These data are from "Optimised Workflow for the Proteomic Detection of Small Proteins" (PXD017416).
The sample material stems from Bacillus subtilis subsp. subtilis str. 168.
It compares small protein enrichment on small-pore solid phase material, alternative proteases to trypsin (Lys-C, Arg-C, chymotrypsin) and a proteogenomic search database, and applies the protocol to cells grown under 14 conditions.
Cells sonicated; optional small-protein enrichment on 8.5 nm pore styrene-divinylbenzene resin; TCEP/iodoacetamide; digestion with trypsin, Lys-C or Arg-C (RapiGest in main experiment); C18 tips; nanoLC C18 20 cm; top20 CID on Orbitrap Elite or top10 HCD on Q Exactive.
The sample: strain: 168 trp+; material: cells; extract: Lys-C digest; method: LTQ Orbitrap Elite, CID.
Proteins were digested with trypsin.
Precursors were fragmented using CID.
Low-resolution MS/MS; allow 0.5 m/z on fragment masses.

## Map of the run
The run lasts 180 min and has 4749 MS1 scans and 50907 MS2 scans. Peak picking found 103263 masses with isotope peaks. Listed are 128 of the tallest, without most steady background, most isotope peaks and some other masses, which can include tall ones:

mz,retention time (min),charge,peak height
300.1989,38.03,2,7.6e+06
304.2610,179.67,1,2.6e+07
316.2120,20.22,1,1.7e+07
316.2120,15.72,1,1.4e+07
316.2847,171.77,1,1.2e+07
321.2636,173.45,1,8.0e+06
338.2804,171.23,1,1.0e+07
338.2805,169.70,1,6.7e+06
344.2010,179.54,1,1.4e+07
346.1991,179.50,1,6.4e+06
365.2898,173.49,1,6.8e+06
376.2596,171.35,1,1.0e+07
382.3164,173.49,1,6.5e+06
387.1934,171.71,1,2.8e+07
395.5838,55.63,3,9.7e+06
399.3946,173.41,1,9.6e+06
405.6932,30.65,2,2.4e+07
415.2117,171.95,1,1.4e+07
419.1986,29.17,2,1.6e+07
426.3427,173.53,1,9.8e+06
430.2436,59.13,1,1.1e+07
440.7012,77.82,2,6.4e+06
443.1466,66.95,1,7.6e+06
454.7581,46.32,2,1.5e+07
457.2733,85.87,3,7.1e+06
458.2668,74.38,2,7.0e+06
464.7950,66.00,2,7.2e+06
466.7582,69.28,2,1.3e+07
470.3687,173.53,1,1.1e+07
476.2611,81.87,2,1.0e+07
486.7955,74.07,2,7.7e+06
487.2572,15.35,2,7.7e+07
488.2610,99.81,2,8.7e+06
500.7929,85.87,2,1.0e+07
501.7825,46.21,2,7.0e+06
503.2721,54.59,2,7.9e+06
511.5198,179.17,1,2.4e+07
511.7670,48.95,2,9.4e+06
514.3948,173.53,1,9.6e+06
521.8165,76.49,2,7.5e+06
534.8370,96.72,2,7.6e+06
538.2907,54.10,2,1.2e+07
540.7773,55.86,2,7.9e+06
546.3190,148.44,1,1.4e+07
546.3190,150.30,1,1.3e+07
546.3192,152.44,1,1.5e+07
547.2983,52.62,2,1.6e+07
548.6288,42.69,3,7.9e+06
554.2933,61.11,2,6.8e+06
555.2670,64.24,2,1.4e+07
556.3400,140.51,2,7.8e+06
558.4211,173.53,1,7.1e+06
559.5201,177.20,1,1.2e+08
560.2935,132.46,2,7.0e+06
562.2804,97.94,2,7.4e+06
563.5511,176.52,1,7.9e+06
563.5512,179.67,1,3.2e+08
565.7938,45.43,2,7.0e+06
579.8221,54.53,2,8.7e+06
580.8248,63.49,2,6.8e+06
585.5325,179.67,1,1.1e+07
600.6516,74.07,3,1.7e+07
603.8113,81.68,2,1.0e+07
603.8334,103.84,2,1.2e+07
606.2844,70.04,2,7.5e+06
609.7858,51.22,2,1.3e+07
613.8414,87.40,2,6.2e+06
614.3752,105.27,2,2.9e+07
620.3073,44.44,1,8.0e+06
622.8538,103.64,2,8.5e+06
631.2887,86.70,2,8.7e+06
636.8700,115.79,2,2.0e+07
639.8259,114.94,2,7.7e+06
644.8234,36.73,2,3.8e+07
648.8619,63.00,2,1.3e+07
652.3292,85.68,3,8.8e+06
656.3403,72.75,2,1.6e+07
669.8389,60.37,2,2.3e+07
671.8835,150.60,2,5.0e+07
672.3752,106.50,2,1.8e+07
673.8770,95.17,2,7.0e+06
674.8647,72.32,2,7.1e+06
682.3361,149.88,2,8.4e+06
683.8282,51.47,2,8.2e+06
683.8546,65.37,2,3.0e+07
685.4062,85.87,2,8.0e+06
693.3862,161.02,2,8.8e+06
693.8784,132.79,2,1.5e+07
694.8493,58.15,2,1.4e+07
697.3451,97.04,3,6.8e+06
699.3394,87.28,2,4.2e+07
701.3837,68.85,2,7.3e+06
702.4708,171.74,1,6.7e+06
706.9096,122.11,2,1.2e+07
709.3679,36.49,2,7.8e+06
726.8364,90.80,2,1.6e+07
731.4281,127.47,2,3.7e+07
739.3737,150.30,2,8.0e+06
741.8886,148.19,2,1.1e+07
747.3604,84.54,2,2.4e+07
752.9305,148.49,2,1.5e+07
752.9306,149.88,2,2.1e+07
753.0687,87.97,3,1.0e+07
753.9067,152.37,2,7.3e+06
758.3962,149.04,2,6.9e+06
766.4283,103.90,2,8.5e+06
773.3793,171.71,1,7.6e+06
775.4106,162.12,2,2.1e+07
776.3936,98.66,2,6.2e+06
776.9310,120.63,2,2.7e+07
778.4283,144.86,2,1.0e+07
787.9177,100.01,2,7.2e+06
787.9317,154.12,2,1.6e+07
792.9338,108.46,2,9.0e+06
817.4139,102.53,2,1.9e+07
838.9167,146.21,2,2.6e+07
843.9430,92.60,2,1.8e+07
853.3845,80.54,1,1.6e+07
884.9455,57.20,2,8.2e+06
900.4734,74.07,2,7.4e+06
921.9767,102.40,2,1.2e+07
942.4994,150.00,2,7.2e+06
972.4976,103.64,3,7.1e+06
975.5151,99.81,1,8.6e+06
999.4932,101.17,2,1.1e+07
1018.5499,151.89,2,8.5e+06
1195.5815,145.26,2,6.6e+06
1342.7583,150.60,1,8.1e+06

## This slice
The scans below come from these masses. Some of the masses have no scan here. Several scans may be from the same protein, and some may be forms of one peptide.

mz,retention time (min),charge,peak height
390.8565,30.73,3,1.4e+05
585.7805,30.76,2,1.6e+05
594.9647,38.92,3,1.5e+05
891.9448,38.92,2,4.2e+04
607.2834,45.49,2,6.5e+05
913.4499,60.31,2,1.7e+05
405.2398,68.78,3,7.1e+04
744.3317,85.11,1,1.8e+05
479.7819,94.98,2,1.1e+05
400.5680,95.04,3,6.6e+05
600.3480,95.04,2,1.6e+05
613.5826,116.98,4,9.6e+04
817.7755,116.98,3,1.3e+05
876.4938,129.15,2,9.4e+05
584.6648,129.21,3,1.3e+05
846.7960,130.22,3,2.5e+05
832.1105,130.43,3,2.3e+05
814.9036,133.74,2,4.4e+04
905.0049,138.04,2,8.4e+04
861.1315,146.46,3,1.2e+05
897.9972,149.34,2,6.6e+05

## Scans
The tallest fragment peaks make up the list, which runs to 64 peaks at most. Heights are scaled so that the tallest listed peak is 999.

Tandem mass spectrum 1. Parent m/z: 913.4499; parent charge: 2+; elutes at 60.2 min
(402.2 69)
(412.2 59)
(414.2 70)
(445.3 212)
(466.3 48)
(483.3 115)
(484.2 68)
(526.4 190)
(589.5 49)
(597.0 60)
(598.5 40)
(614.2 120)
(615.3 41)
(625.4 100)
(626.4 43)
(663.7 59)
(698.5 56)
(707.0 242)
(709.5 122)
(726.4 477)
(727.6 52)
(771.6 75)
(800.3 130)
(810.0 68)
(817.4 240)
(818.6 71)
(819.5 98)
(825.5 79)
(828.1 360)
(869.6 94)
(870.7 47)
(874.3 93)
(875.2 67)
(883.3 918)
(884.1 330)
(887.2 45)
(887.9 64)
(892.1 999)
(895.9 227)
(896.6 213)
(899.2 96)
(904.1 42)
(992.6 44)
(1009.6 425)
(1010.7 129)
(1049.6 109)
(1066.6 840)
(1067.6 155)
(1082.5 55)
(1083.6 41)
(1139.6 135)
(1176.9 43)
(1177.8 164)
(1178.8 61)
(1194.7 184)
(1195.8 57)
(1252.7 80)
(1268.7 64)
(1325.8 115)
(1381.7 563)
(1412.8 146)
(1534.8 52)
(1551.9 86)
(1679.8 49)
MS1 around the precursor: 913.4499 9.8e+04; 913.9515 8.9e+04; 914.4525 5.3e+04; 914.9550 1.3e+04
Hits:
1. (carb)-QLESMQGPSVTVNHQK - 0.85
From: 8-amino-7-oxononanoate synthase 1 (kbl, O31777)
Annotated peaks: y10 at 1066.6, y6 at 726.4, y9 at 1009.6, y15^2 at 828.1, y13^2 at 707.0, b7 at 817.4, y4 at 526.4, y11 at 1194.7, y10 M+1 at 1067.6, y13 at 1412.8, b7-NH3 at 800.3, y9 M+1 at 1010.7, y6-NH3 at 709.5, b5-H2O at 614.2, y12 at 1325.8, b4-H2O at 483.3, y10-NH3 at 1049.6, y5 at 625.4, b14 at 1551.9, y7 at 825.5, y14^2 at 771.6, b3 at 414.2, y3 at 412.2, y11 M+1 at 1195.8, b10-H2O at 1082.5, b14-NH3 at 1534.8, y6 M+1 at 727.6, b15 at 1679.8, y9-NH3 at 992.6, y5 M+1 at 626.4

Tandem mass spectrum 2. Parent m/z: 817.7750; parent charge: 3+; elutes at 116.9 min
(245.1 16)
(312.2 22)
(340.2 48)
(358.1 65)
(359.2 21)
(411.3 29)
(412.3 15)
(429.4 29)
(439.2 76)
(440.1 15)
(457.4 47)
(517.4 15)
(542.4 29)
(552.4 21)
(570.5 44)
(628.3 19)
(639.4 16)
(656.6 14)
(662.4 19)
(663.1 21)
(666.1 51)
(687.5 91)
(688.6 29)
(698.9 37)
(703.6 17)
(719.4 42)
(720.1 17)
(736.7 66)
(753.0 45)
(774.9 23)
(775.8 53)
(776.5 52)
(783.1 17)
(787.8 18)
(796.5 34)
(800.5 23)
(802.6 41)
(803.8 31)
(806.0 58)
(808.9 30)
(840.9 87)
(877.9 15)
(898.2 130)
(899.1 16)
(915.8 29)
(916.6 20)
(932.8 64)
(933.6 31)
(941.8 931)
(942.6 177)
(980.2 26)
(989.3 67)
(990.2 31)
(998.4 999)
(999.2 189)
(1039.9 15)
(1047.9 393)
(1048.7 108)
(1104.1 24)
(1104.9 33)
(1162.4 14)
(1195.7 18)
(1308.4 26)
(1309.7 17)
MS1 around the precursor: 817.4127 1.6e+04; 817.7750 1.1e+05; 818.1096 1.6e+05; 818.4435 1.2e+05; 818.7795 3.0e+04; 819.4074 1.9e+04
Hits:
1. EDIVISDELNHASIIDGIRLTK - 0.99
From: 8-amino-7-oxononanoate synthase 1 (kbl, O31777)
Annotated peaks: y18^2 at 998.4, y17^2 at 941.8, y19^2 at 1047.9, y16^2 at 898.2, y6 at 687.5, y15^2 at 840.9, b3 at 358.1, b3-H2O at 340.2, b4 at 457.4, b5 at 570.5, y7 at 802.6, a4 at 429.4, y6 M+1 at 688.6, y8 at 915.8, b3 M+1 at 359.2, b5-H2O at 552.4, y8 M+1 at 916.6

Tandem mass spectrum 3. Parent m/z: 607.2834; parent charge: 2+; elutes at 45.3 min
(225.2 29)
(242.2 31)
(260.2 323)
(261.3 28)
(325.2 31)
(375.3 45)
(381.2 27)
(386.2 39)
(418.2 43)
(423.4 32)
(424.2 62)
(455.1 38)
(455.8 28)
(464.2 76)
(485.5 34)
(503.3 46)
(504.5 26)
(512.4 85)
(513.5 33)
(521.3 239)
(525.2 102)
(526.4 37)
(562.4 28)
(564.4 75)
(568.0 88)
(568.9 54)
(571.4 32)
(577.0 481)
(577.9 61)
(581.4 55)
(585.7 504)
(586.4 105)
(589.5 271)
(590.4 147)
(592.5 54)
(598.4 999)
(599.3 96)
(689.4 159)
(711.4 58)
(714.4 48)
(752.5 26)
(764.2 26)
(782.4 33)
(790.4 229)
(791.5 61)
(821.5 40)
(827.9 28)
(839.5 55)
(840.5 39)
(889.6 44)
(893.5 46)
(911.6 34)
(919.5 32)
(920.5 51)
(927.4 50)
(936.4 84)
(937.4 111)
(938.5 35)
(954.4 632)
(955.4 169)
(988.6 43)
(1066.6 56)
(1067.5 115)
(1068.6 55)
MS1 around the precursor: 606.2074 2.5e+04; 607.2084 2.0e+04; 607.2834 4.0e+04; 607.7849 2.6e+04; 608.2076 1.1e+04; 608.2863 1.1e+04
Hits:
1. (carb)-ENHTWQDIK - 0.85
From: 8-amino-7-oxononanoate synthase 1 (kbl, O31777)
Annotated peaks: p-H2O^2 at 598.4, b7 at 954.4, y2 at 260.2, y8^2 at 521.3, y6 at 790.4, b7 M+1 at 955.4, y5 at 689.4, b8 at 1067.5, b7-NH3 at 937.4, b4 at 525.2, y8-H2O^2 at 512.4, b7-H2O at 936.4, b3 at 424.2, y6 M+1 at 791.5, b5 at 711.4, b8 M+1 at 1068.6, b6 at 839.5, y4 at 503.3, y3 at 375.3, b6-H2O at 821.5, b4 M+1 at 526.4, b7-NH3 M+1 at 938.5, y2-H2O at 242.2

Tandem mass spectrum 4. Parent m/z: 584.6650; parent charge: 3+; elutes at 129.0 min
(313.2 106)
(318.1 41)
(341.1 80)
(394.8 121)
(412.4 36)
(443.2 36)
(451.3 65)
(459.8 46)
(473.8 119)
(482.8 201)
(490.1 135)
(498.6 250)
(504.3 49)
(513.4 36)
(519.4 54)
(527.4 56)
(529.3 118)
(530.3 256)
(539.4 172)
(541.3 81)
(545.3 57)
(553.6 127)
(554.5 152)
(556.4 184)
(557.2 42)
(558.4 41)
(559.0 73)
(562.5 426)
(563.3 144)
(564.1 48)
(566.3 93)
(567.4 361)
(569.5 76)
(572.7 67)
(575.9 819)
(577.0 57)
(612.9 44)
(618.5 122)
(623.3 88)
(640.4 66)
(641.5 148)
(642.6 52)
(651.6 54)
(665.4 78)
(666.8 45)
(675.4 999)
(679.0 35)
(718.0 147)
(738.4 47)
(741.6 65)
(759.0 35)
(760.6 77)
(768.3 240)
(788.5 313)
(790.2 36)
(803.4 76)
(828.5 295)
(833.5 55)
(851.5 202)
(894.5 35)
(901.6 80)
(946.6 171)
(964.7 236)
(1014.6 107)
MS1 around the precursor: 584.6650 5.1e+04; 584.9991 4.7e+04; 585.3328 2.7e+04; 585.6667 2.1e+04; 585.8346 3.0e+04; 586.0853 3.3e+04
Hits:
1. SETPILPILIGDEGVAK - 0.99
From: 8-amino-7-oxononanoate synthase 1 (kbl, O31777)
Annotated peaks: y7 at 675.4, y8 at 788.5, b10-H2O^2 at 530.3, b15^2 or y15^2 at 768.3, b9 at 964.7, b8 at 851.5, b9^2 at 482.8, y11^2 at 556.4, b10^2 at 539.4, b6 at 641.5, y14^2 at 718.0, y6 at 618.5, y8^2 at 394.8, y10 at 1014.6, b6-H2O at 623.3, y9 at 901.6, y9^2 at 451.3, b6 M+1 at 642.6, b7 at 738.4, y12^2 at 612.9, b3 at 318.1

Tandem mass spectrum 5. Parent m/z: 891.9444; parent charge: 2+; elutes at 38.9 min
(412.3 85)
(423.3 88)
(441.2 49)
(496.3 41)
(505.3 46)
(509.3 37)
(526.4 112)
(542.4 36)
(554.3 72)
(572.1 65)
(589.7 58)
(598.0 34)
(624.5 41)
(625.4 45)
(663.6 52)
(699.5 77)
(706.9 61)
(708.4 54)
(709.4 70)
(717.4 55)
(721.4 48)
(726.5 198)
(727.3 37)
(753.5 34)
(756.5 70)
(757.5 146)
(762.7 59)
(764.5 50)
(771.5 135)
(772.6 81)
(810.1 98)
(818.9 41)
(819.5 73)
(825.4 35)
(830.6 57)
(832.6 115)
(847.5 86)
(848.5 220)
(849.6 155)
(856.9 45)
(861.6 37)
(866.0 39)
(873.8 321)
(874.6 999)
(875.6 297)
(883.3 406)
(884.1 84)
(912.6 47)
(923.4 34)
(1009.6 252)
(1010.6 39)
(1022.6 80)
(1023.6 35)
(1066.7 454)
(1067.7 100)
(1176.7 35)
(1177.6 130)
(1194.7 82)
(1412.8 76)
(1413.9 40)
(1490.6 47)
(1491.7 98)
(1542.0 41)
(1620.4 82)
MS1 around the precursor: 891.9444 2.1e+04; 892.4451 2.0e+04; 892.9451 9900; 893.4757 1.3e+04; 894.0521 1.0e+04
Against scan 1, the neutral mass is about 43.01 Da lighter. The peaks in common include scan 1's y5, y6, y9, y10, y11, y13, y13^2 and y14^2.
Hits:
1. QLESMQGPSVTVNHQK - 0.99
From: 8-amino-7-oxononanoate synthase 1 (kbl, O31777)
Annotated peaks: y10 at 1066.7, p-H2O^2 at 883.3, y9 at 1009.6, y6 at 726.5, b7-NH3 at 757.5, y14^2 at 771.5, y11-NH3 at 1177.6, y4 at 526.4, y10 M+1 at 1067.7, b15-H2O^2 at 810.1, b14-NH3 at 1491.7, y3 at 412.3, y11 at 1194.7, b6-H2O at 699.5, y13 at 1412.8, y6-NH3 at 709.4, b7-H2O at 756.5, y13^2 at 706.9, b6 at 717.4, y12^2 at 663.6, b4-NH3 at 441.2, y8 at 912.6, y9^2 at 505.3, y5 at 625.4, y13 M+1 at 1413.9, y9 M+1 at 1010.6, y6 M+1 at 727.3, y4-NH3 at 509.3, y11-H2O at 1176.7, y11^2 at 598.0

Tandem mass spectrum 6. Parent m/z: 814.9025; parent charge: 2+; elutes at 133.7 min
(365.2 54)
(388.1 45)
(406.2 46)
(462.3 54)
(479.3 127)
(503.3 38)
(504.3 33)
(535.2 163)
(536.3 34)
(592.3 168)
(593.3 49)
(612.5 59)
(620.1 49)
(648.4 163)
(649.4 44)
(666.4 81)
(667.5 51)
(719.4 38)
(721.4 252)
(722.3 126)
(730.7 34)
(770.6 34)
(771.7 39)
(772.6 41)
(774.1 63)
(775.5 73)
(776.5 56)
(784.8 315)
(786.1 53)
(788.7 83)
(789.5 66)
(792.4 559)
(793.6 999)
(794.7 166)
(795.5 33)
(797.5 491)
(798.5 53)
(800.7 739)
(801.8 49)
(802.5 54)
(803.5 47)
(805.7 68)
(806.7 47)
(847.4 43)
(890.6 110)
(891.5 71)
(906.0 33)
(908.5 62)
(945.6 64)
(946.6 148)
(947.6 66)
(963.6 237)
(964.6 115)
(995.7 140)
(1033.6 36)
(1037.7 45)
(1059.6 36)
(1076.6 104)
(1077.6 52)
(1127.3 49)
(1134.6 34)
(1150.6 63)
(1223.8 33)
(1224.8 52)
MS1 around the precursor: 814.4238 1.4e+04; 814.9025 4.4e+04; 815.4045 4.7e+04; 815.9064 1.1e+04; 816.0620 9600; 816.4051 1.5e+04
Hits:
1. EFEFLK(carb)AELNSMK - 0.90
From: 8-amino-7-oxononanoate synthase 1 (kbl, O31777)
Annotated peaks: y7 at 792.4, y6 at 721.4, y8 at 963.6, y5 at 592.3, b5-H2O at 648.4, b4-H2O at 535.2, y8-NH3 at 946.6, y4 at 479.3, y6 M+1 at 722.3, y8 M+1 at 964.6, y9 at 1076.6, b5 at 666.4, y7-NH3 at 775.5, y8-NH3 M+1 at 947.6, y8-H2O at 945.6, b9 at 1150.6, b7 at 908.5, y10^2 at 612.5, y4-NH3 at 462.3, y3 at 365.2, y9 M+1 at 1077.6, y5 M+1 at 593.3, b3 at 406.2, b3-H2O at 388.1, b5-H2O M+1 at 649.4, y9-NH3 at 1059.6, b4-H2O M+1 at 536.3, y10 at 1223.8

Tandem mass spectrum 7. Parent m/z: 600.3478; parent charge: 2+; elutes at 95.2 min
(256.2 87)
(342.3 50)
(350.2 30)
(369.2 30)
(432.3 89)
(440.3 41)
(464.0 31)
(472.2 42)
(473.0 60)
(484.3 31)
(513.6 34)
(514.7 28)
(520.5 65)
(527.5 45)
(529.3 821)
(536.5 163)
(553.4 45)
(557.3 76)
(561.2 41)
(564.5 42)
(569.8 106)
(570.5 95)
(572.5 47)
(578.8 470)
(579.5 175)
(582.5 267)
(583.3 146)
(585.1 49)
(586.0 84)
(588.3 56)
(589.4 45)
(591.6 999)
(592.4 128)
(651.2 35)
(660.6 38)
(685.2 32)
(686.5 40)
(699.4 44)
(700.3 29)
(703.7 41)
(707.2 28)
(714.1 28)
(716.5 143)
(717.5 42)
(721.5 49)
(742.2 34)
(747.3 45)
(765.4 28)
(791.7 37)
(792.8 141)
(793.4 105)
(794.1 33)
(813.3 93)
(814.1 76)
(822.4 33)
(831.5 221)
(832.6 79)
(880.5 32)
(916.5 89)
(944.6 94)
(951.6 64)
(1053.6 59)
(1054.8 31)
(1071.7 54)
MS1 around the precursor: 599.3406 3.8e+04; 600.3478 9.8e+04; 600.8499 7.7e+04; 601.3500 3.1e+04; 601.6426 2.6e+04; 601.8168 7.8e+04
Hits:
1. (carb)-VLIDYLRHK - 0.85
From: 8-amino-7-oxononanoate synthase 1 (kbl, O31777)
Annotated peaks: p-H2O^2 at 591.6, y8^2 at 529.3, y6 at 831.5, y4-NH3 at 536.5, y5 at 716.5, y7 at 944.6, b7 at 916.5, b2 at 256.2, y6 M+1 at 832.6, b8 at 1053.6, y4 at 553.4, y5-NH3 at 699.4, y5 M+1 at 717.5, y3 at 440.3, b4 at 484.3, b8 M+1 at 1054.8, b3 at 369.2

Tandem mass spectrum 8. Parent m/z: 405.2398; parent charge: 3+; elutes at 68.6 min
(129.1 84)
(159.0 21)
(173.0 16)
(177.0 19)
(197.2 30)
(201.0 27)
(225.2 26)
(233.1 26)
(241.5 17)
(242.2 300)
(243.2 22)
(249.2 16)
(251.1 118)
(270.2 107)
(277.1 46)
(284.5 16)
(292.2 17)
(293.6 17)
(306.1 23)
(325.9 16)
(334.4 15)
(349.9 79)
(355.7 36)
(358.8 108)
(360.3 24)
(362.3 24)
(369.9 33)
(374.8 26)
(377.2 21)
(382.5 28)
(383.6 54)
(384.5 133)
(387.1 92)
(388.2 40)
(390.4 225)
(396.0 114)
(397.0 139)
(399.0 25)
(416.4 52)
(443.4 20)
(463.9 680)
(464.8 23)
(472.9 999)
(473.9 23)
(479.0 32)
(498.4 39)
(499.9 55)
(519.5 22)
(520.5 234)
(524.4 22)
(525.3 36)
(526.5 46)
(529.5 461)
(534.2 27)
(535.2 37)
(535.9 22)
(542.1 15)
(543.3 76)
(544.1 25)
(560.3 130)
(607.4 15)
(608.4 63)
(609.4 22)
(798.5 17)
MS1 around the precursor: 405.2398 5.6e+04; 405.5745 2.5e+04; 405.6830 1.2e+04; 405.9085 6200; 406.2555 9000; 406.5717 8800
Against scan 7, the neutral mass is about 14.02 Da heavier. The peaks in common include scan 7's y8^2. Moved by the same mass: scan 7's b2 to 270.2, b4 to 498.4.
Hits:
1. (cam)-VLIDYLRHK - 0.90
From: 8-amino-7-oxononanoate synthase 1 (kbl, O31777)
Annotated peaks: y7^2 at 472.9, y7-H2O^2 at 463.9, y8^2 at 529.5, a2 at 242.2, y8-H2O^2 at 520.5, y5^2 at 358.8, b2 at 270.2, a1 or y1-H2O at 129.1, y6^2 at 416.4, b4 at 498.4

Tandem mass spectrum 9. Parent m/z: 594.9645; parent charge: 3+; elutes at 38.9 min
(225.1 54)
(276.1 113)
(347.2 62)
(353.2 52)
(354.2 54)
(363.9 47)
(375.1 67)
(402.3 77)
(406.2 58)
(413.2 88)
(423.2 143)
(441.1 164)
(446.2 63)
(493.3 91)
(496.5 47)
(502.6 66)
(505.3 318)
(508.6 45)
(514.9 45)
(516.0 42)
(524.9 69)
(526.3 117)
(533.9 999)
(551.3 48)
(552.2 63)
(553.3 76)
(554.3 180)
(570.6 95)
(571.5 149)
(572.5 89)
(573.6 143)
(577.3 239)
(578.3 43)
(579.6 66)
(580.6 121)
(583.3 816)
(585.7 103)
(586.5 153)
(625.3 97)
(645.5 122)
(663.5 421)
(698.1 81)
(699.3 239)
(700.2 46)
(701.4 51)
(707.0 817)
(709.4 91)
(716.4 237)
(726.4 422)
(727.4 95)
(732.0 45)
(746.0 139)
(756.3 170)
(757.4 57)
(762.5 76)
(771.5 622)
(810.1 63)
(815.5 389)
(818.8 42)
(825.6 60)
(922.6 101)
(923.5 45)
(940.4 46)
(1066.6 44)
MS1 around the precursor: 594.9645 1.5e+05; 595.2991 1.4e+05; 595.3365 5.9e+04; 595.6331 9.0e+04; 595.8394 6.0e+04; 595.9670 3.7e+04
Same neutral mass as scan 5, in a different charge state and at about the same time. Shared peaks include that scan's y4, y5, y6, y9^2, y10, y12^2, y13^2 and y14^2.
Hits:
1. QLESMQGPSVTVNHQK - 0.99
From: 8-amino-7-oxononanoate synthase 1 (kbl, O31777)
Annotated peaks: y10^2 at 533.9, y13^2 at 707.0, y14^2 at 771.5, y6 at 726.4, y12^2 at 663.5, y9^2 at 505.3, b6-H2O at 699.3, b7-H2O at 756.3, b4-NH3 at 441.1, b14-H2O^2 at 746.0, y4 at 526.3, y5 at 625.3, y6 M+1 at 727.4, y6-NH3 at 709.4, y7^2 at 413.2, y7 at 825.6, b2-NH3 at 225.1, b3-NH3 at 354.2, b3-H2O at 353.2, y6^2 at 363.9, b9-H2O at 940.4, y10 at 1066.6

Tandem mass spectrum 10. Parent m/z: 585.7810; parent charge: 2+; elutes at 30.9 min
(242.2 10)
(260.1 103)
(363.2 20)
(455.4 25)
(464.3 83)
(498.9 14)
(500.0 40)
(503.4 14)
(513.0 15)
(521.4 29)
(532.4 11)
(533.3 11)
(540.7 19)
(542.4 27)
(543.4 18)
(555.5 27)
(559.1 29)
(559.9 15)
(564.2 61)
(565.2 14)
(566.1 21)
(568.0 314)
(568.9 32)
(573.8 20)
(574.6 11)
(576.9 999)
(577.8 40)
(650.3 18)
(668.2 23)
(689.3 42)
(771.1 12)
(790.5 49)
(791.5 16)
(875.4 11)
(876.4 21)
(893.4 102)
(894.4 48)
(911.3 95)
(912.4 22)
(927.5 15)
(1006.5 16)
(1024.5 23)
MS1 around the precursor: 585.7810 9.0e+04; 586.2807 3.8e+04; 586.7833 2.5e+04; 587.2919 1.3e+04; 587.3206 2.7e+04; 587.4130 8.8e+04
Relative to scan 3, this peptide measures about 43.00 Da lighter. The peaks in common include that scan's y2, y5, y6 and y8^2. Shifted by that mass: scan 3's b5 to 668.2, b7 to 911.3.
Hits:
1. ENHTWQDIK - 0.99
From: 8-amino-7-oxononanoate synthase 1 (kbl, O31777)
Annotated peaks: p-H2O^2 at 576.9, y2 at 260.1, b7-H2O at 893.4, b7 at 911.3, y7^2 at 464.3, y6 at 790.5, y5 at 689.3, y8^2 at 521.4, b5 at 668.2, b7 M+1 at 912.4, b3-H2O at 363.2, y6 M+1 at 791.5

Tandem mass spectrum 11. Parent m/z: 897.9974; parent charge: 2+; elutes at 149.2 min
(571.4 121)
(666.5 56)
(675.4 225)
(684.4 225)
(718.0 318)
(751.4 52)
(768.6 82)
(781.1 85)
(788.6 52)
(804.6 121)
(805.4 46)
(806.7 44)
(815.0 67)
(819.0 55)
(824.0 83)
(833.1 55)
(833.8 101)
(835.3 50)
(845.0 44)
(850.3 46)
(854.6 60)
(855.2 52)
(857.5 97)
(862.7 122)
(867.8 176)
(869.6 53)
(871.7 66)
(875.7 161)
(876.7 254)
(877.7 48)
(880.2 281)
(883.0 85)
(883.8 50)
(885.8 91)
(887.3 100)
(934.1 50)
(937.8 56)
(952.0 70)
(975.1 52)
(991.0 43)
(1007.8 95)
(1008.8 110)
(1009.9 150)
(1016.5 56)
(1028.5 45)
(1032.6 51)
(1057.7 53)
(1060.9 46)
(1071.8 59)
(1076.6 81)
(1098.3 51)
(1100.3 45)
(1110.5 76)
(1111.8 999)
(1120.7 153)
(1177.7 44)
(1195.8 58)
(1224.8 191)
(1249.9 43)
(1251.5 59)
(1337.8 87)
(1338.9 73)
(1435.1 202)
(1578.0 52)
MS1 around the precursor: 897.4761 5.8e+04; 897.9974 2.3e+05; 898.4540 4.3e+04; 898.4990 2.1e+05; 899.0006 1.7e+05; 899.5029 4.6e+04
Relative to scan 4, the neutral mass is about 43.01 Da heavier. Shared peaks include that scan's y7, y8 and y14^2. Shifted by that mass: that scan's b6 to 684.4, b9 to 1007.8.
Hits:
1. (carb)-SETPILPILIGDEGVAK - 0.85
From: 8-amino-7-oxononanoate synthase 1 (kbl, O31777)
Annotated peaks: y11 at 1111.8, y14^2 at 718.0, b8-H2O at 876.7, b6 at 684.4, y7 at 675.4, y14 at 1435.1, y12 at 1224.8, b10 at 1120.7, b5 at 571.4, b9 at 1007.8, y13 at 1337.8, y16-H2O^2 at 824.0, y15^2 at 768.6, y13 M+1 at 1338.9, b6-H2O at 666.5, y16^2 at 833.1, y8 at 788.6, b15 at 1578.0, b8-H2O M+1 at 877.7, b11 at 1177.7

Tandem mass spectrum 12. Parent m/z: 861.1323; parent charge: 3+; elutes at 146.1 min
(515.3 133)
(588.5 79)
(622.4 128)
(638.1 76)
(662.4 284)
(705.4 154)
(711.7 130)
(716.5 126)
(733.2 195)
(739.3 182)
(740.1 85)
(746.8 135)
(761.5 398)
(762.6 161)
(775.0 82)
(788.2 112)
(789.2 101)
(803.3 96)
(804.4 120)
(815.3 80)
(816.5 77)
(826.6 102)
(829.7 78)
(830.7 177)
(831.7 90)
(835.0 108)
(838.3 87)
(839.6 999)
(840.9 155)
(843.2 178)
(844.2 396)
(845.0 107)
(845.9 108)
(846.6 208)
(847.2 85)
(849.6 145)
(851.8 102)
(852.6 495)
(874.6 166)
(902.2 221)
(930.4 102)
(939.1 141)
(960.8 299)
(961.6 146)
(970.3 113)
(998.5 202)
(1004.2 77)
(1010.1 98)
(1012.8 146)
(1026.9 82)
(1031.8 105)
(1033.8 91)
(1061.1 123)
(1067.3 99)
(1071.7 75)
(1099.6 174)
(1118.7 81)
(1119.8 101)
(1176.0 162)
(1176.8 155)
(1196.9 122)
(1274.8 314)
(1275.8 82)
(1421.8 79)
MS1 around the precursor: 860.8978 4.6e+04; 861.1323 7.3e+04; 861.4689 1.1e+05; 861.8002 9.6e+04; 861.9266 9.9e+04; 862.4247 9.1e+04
Hits:
1. (carb)-QFSDQLLSRGVFAQSIVFPTVAK - 0.75
From: 8-amino-7-oxononanoate synthase 1 (kbl, O31777), if the peptide is right
Annotated peaks: y7 at 761.5, b11 at 1274.8, b17^2 at 960.8, y6 at 662.4, y8 at 874.6, y7 M+1 at 762.6, y9 at 961.6, y5 at 515.3, b12^2 at 711.7, b11 M+1 at 1275.8, b9 at 1118.7, b10^2 at 588.5, b12 at 1421.8, b11^2 at 638.1, y10-H2O at 1071.7

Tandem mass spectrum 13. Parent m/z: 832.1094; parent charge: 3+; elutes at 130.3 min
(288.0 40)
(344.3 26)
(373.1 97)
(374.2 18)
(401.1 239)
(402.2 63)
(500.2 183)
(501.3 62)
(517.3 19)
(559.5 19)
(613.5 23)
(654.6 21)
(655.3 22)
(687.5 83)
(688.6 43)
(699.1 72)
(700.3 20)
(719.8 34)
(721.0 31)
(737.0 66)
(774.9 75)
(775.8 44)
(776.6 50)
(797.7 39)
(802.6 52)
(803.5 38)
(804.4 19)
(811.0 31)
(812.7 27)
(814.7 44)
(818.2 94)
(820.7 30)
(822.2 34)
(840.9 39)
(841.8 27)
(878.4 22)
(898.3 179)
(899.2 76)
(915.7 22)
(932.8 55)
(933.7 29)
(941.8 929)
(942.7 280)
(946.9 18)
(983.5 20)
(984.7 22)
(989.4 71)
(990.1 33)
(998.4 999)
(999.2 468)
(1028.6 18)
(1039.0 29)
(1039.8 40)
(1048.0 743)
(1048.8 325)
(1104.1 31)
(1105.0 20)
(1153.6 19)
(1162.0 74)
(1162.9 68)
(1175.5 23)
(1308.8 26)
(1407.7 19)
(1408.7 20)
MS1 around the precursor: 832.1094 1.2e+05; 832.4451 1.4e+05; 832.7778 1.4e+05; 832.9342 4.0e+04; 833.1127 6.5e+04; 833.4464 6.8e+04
Relative to scan 2, this peptide measures about 43.00 Da heavier. Recurring here: that scan's y6, y7, y8, y16^2, y17^2, y18^2 and y19^2. Shifted by that mass: scan 2's b3 to 401.1, b4 to 500.2.
Hits:
1. (carb)-EDIVISDELNHASIIDGIRLTK - 0.90
From: 8-amino-7-oxononanoate synthase 1 (kbl, O31777)
Annotated peaks: y18^2 at 998.4, y17^2 at 941.8, y19^2 at 1048.0, b3 at 401.1, b4 at 500.2, y16^2 at 898.3, a3 at 373.1, y6 at 687.5, b3 M+1 at 402.2, b4 M+1 at 501.3, y7 at 802.6, y6 M+1 at 688.6, b2 at 288.0, y20^2 at 1104.1, b11 at 1308.8, y8 at 915.7, y4 at 517.3

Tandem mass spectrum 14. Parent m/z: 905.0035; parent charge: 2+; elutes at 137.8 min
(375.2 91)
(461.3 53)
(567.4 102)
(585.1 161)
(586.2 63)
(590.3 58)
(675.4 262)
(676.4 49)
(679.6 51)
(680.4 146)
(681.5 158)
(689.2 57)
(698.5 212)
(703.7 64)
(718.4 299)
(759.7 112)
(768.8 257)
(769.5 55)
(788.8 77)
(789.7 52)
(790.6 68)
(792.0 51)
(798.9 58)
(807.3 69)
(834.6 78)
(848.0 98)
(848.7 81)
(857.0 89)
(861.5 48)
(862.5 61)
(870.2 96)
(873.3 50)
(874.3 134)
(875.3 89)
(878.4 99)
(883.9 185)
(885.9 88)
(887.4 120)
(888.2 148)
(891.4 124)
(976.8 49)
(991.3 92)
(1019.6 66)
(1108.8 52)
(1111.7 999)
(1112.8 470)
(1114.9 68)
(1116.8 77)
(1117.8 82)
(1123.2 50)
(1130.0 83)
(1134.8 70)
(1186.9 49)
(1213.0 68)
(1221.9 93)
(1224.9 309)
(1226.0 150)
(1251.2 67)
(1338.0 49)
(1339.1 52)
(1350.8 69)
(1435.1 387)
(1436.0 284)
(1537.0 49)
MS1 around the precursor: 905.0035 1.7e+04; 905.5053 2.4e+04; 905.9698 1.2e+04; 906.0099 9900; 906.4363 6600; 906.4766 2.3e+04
Compared with scan 4, this peptide measures about 57.02 Da heavier. Recurring here: that scan's y7 and y14^2. Shifted by that mass: scan 4's b3 to 375.2, b6 to 698.5.
Hits:
1. (cam)-SETPILPILIGDEGVAK - 0.65
2. SE(cam)TPILPILIGDEGVAK - 0.10
The site of the modification is ambiguous.
From: 8-amino-7-oxononanoate synthase 1 (kbl, O31777), if the peptide is right
Annotated peaks (first sequence): y11 at 1111.7, y11 M+1 at 1112.8, y14 at 1435.1, y12 at 1224.9, y14^2 at 718.4, y7 at 675.4, y15^2 at 768.8, b6 at 698.5, y12 M+1 at 1226.0, b6-H2O at 680.4, y15-H2O^2 at 759.7, b5-H2O at 567.4, b3 at 375.2, b10-H2O at 1116.8, b10 at 1134.8, y7 M+1 at 676.4, y13 at 1338.0

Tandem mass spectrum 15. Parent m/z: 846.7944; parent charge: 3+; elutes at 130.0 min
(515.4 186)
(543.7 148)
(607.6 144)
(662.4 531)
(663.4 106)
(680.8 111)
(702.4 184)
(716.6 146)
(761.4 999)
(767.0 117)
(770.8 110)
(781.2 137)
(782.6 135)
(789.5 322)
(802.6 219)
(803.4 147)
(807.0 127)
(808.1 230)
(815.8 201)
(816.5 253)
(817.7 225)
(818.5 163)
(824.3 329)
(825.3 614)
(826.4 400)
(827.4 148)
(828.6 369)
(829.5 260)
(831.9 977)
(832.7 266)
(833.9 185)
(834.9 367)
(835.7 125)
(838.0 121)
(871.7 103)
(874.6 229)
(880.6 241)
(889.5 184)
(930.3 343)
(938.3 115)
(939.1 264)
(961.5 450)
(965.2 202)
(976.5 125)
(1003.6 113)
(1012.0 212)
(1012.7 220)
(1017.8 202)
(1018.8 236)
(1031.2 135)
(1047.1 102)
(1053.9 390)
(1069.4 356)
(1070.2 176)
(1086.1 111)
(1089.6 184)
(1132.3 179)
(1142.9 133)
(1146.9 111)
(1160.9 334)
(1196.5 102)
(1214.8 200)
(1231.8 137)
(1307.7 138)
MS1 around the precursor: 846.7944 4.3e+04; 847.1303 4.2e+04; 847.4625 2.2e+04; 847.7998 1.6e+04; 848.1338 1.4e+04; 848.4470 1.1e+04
Hits:
1. QFSDQLLSRGVFAQSIVFPTVAK - 0.99
From: 8-amino-7-oxononanoate synthase 1 (kbl, O31777)
Annotated peaks: y7 at 761.4, y6 at 662.4, y9 at 961.5, b21^2 or y11 at 1160.9, b14^2 at 789.5, b17^2 at 939.1, b16-H2O^2 at 880.6, y8 at 874.6, b18^2 at 1012.7, y5 at 515.4, b16^2 at 889.5, y10 at 1089.6, y21^2 at 1132.3, y17^3 or b11-H2O^2 at 607.6, y12 at 1307.7, b11 at 1231.8, y19^2 at 1031.2, y6 M+1 at 663.4

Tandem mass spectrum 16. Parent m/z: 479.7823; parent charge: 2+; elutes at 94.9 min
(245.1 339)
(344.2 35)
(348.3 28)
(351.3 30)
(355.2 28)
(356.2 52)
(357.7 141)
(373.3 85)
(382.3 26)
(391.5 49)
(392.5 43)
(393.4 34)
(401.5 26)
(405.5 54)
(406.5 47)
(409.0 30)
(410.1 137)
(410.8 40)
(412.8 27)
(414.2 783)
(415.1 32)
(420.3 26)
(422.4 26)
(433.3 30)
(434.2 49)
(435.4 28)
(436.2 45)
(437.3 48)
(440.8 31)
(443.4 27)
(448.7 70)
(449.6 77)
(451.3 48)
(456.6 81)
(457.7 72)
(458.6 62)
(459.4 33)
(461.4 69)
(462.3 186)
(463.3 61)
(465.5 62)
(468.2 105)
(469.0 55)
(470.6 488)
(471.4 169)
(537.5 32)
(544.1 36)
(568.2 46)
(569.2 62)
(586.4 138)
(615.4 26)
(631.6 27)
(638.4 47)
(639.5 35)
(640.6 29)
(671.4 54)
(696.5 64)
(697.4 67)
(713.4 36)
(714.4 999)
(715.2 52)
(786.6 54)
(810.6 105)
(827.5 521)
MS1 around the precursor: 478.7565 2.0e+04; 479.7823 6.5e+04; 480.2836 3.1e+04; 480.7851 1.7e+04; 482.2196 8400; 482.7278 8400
Hits:
1. (carb)-TAKELQLL - 0.45
2. TAK(carb)ELQLL - 0.45
The site of the modification is ambiguous.
From: 8-amino-7-oxononanoate synthase 1 (kbl, O31777)
Annotated peaks (first sequence): b6 at 714.4, b7^2 at 414.2, b7 at 827.5, p-H2O^2 at 470.6, y2 at 245.1, b6^2 at 357.7, b5 at 586.4, b7-NH3 at 810.6, y3 at 373.3, b6-NH3 at 697.4, b6-H2O at 696.5, b3 at 344.2, y3-H2O at 355.2, y5 at 615.4

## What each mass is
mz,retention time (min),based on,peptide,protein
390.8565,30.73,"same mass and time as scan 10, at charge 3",ENHTWQDIK,kbl
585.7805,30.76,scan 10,ENHTWQDIK,kbl
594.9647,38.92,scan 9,QLESMQGPSVTVNHQK,kbl
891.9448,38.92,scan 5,QLESMQGPSVTVNHQK,kbl
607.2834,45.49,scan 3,(carb)-ENHTWQDIK,kbl
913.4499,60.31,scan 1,(carb)-QLESMQGPSVTVNHQK,kbl
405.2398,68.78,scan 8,(cam)-VLIDYLRHK,kbl
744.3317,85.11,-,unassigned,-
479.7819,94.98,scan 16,(carb)-TAKELQLL (site uncertain),kbl
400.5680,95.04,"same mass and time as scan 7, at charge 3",(carb)-VLIDYLRHK,kbl
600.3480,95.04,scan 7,(carb)-VLIDYLRHK,kbl
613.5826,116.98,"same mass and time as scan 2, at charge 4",EDIVISDELNHASIIDGIRLTK,kbl
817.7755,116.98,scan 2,EDIVISDELNHASIIDGIRLTK,kbl
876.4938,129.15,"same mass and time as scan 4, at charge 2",SETPILPILIGDEGVAK,kbl
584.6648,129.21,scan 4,SETPILPILIGDEGVAK,kbl
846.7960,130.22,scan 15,QFSDQLLSRGVFAQSIVFPTVAK,kbl
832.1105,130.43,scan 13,(carb)-EDIVISDELNHASIIDGIRLTK,kbl
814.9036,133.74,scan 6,EFEFLK(carb)AELNSMK,kbl
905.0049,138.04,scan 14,(cam)-SETPILPILIGDEGVAK (uncertain),"kbl, if the peptide is right"
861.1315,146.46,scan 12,(carb)-QFSDQLLSRGVFAQSIVFPTVAK (uncertain),"kbl, if the peptide is right"
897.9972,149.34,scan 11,(carb)-SETPILPILIGDEGVAK,kbl

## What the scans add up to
- Scans 1, 2, 3, 4, 5, 6, 7, 8, 9, 10, 11, 13, 15 and 16: 8 peptides of 8-amino-7-oxononanoate synthase 1 (kbl, O31777). These scans cover residues 4-41, 124-145, 254-262, 318-357 and 385-392 of its 392 residues. Scans 12 and 14 may belong here too.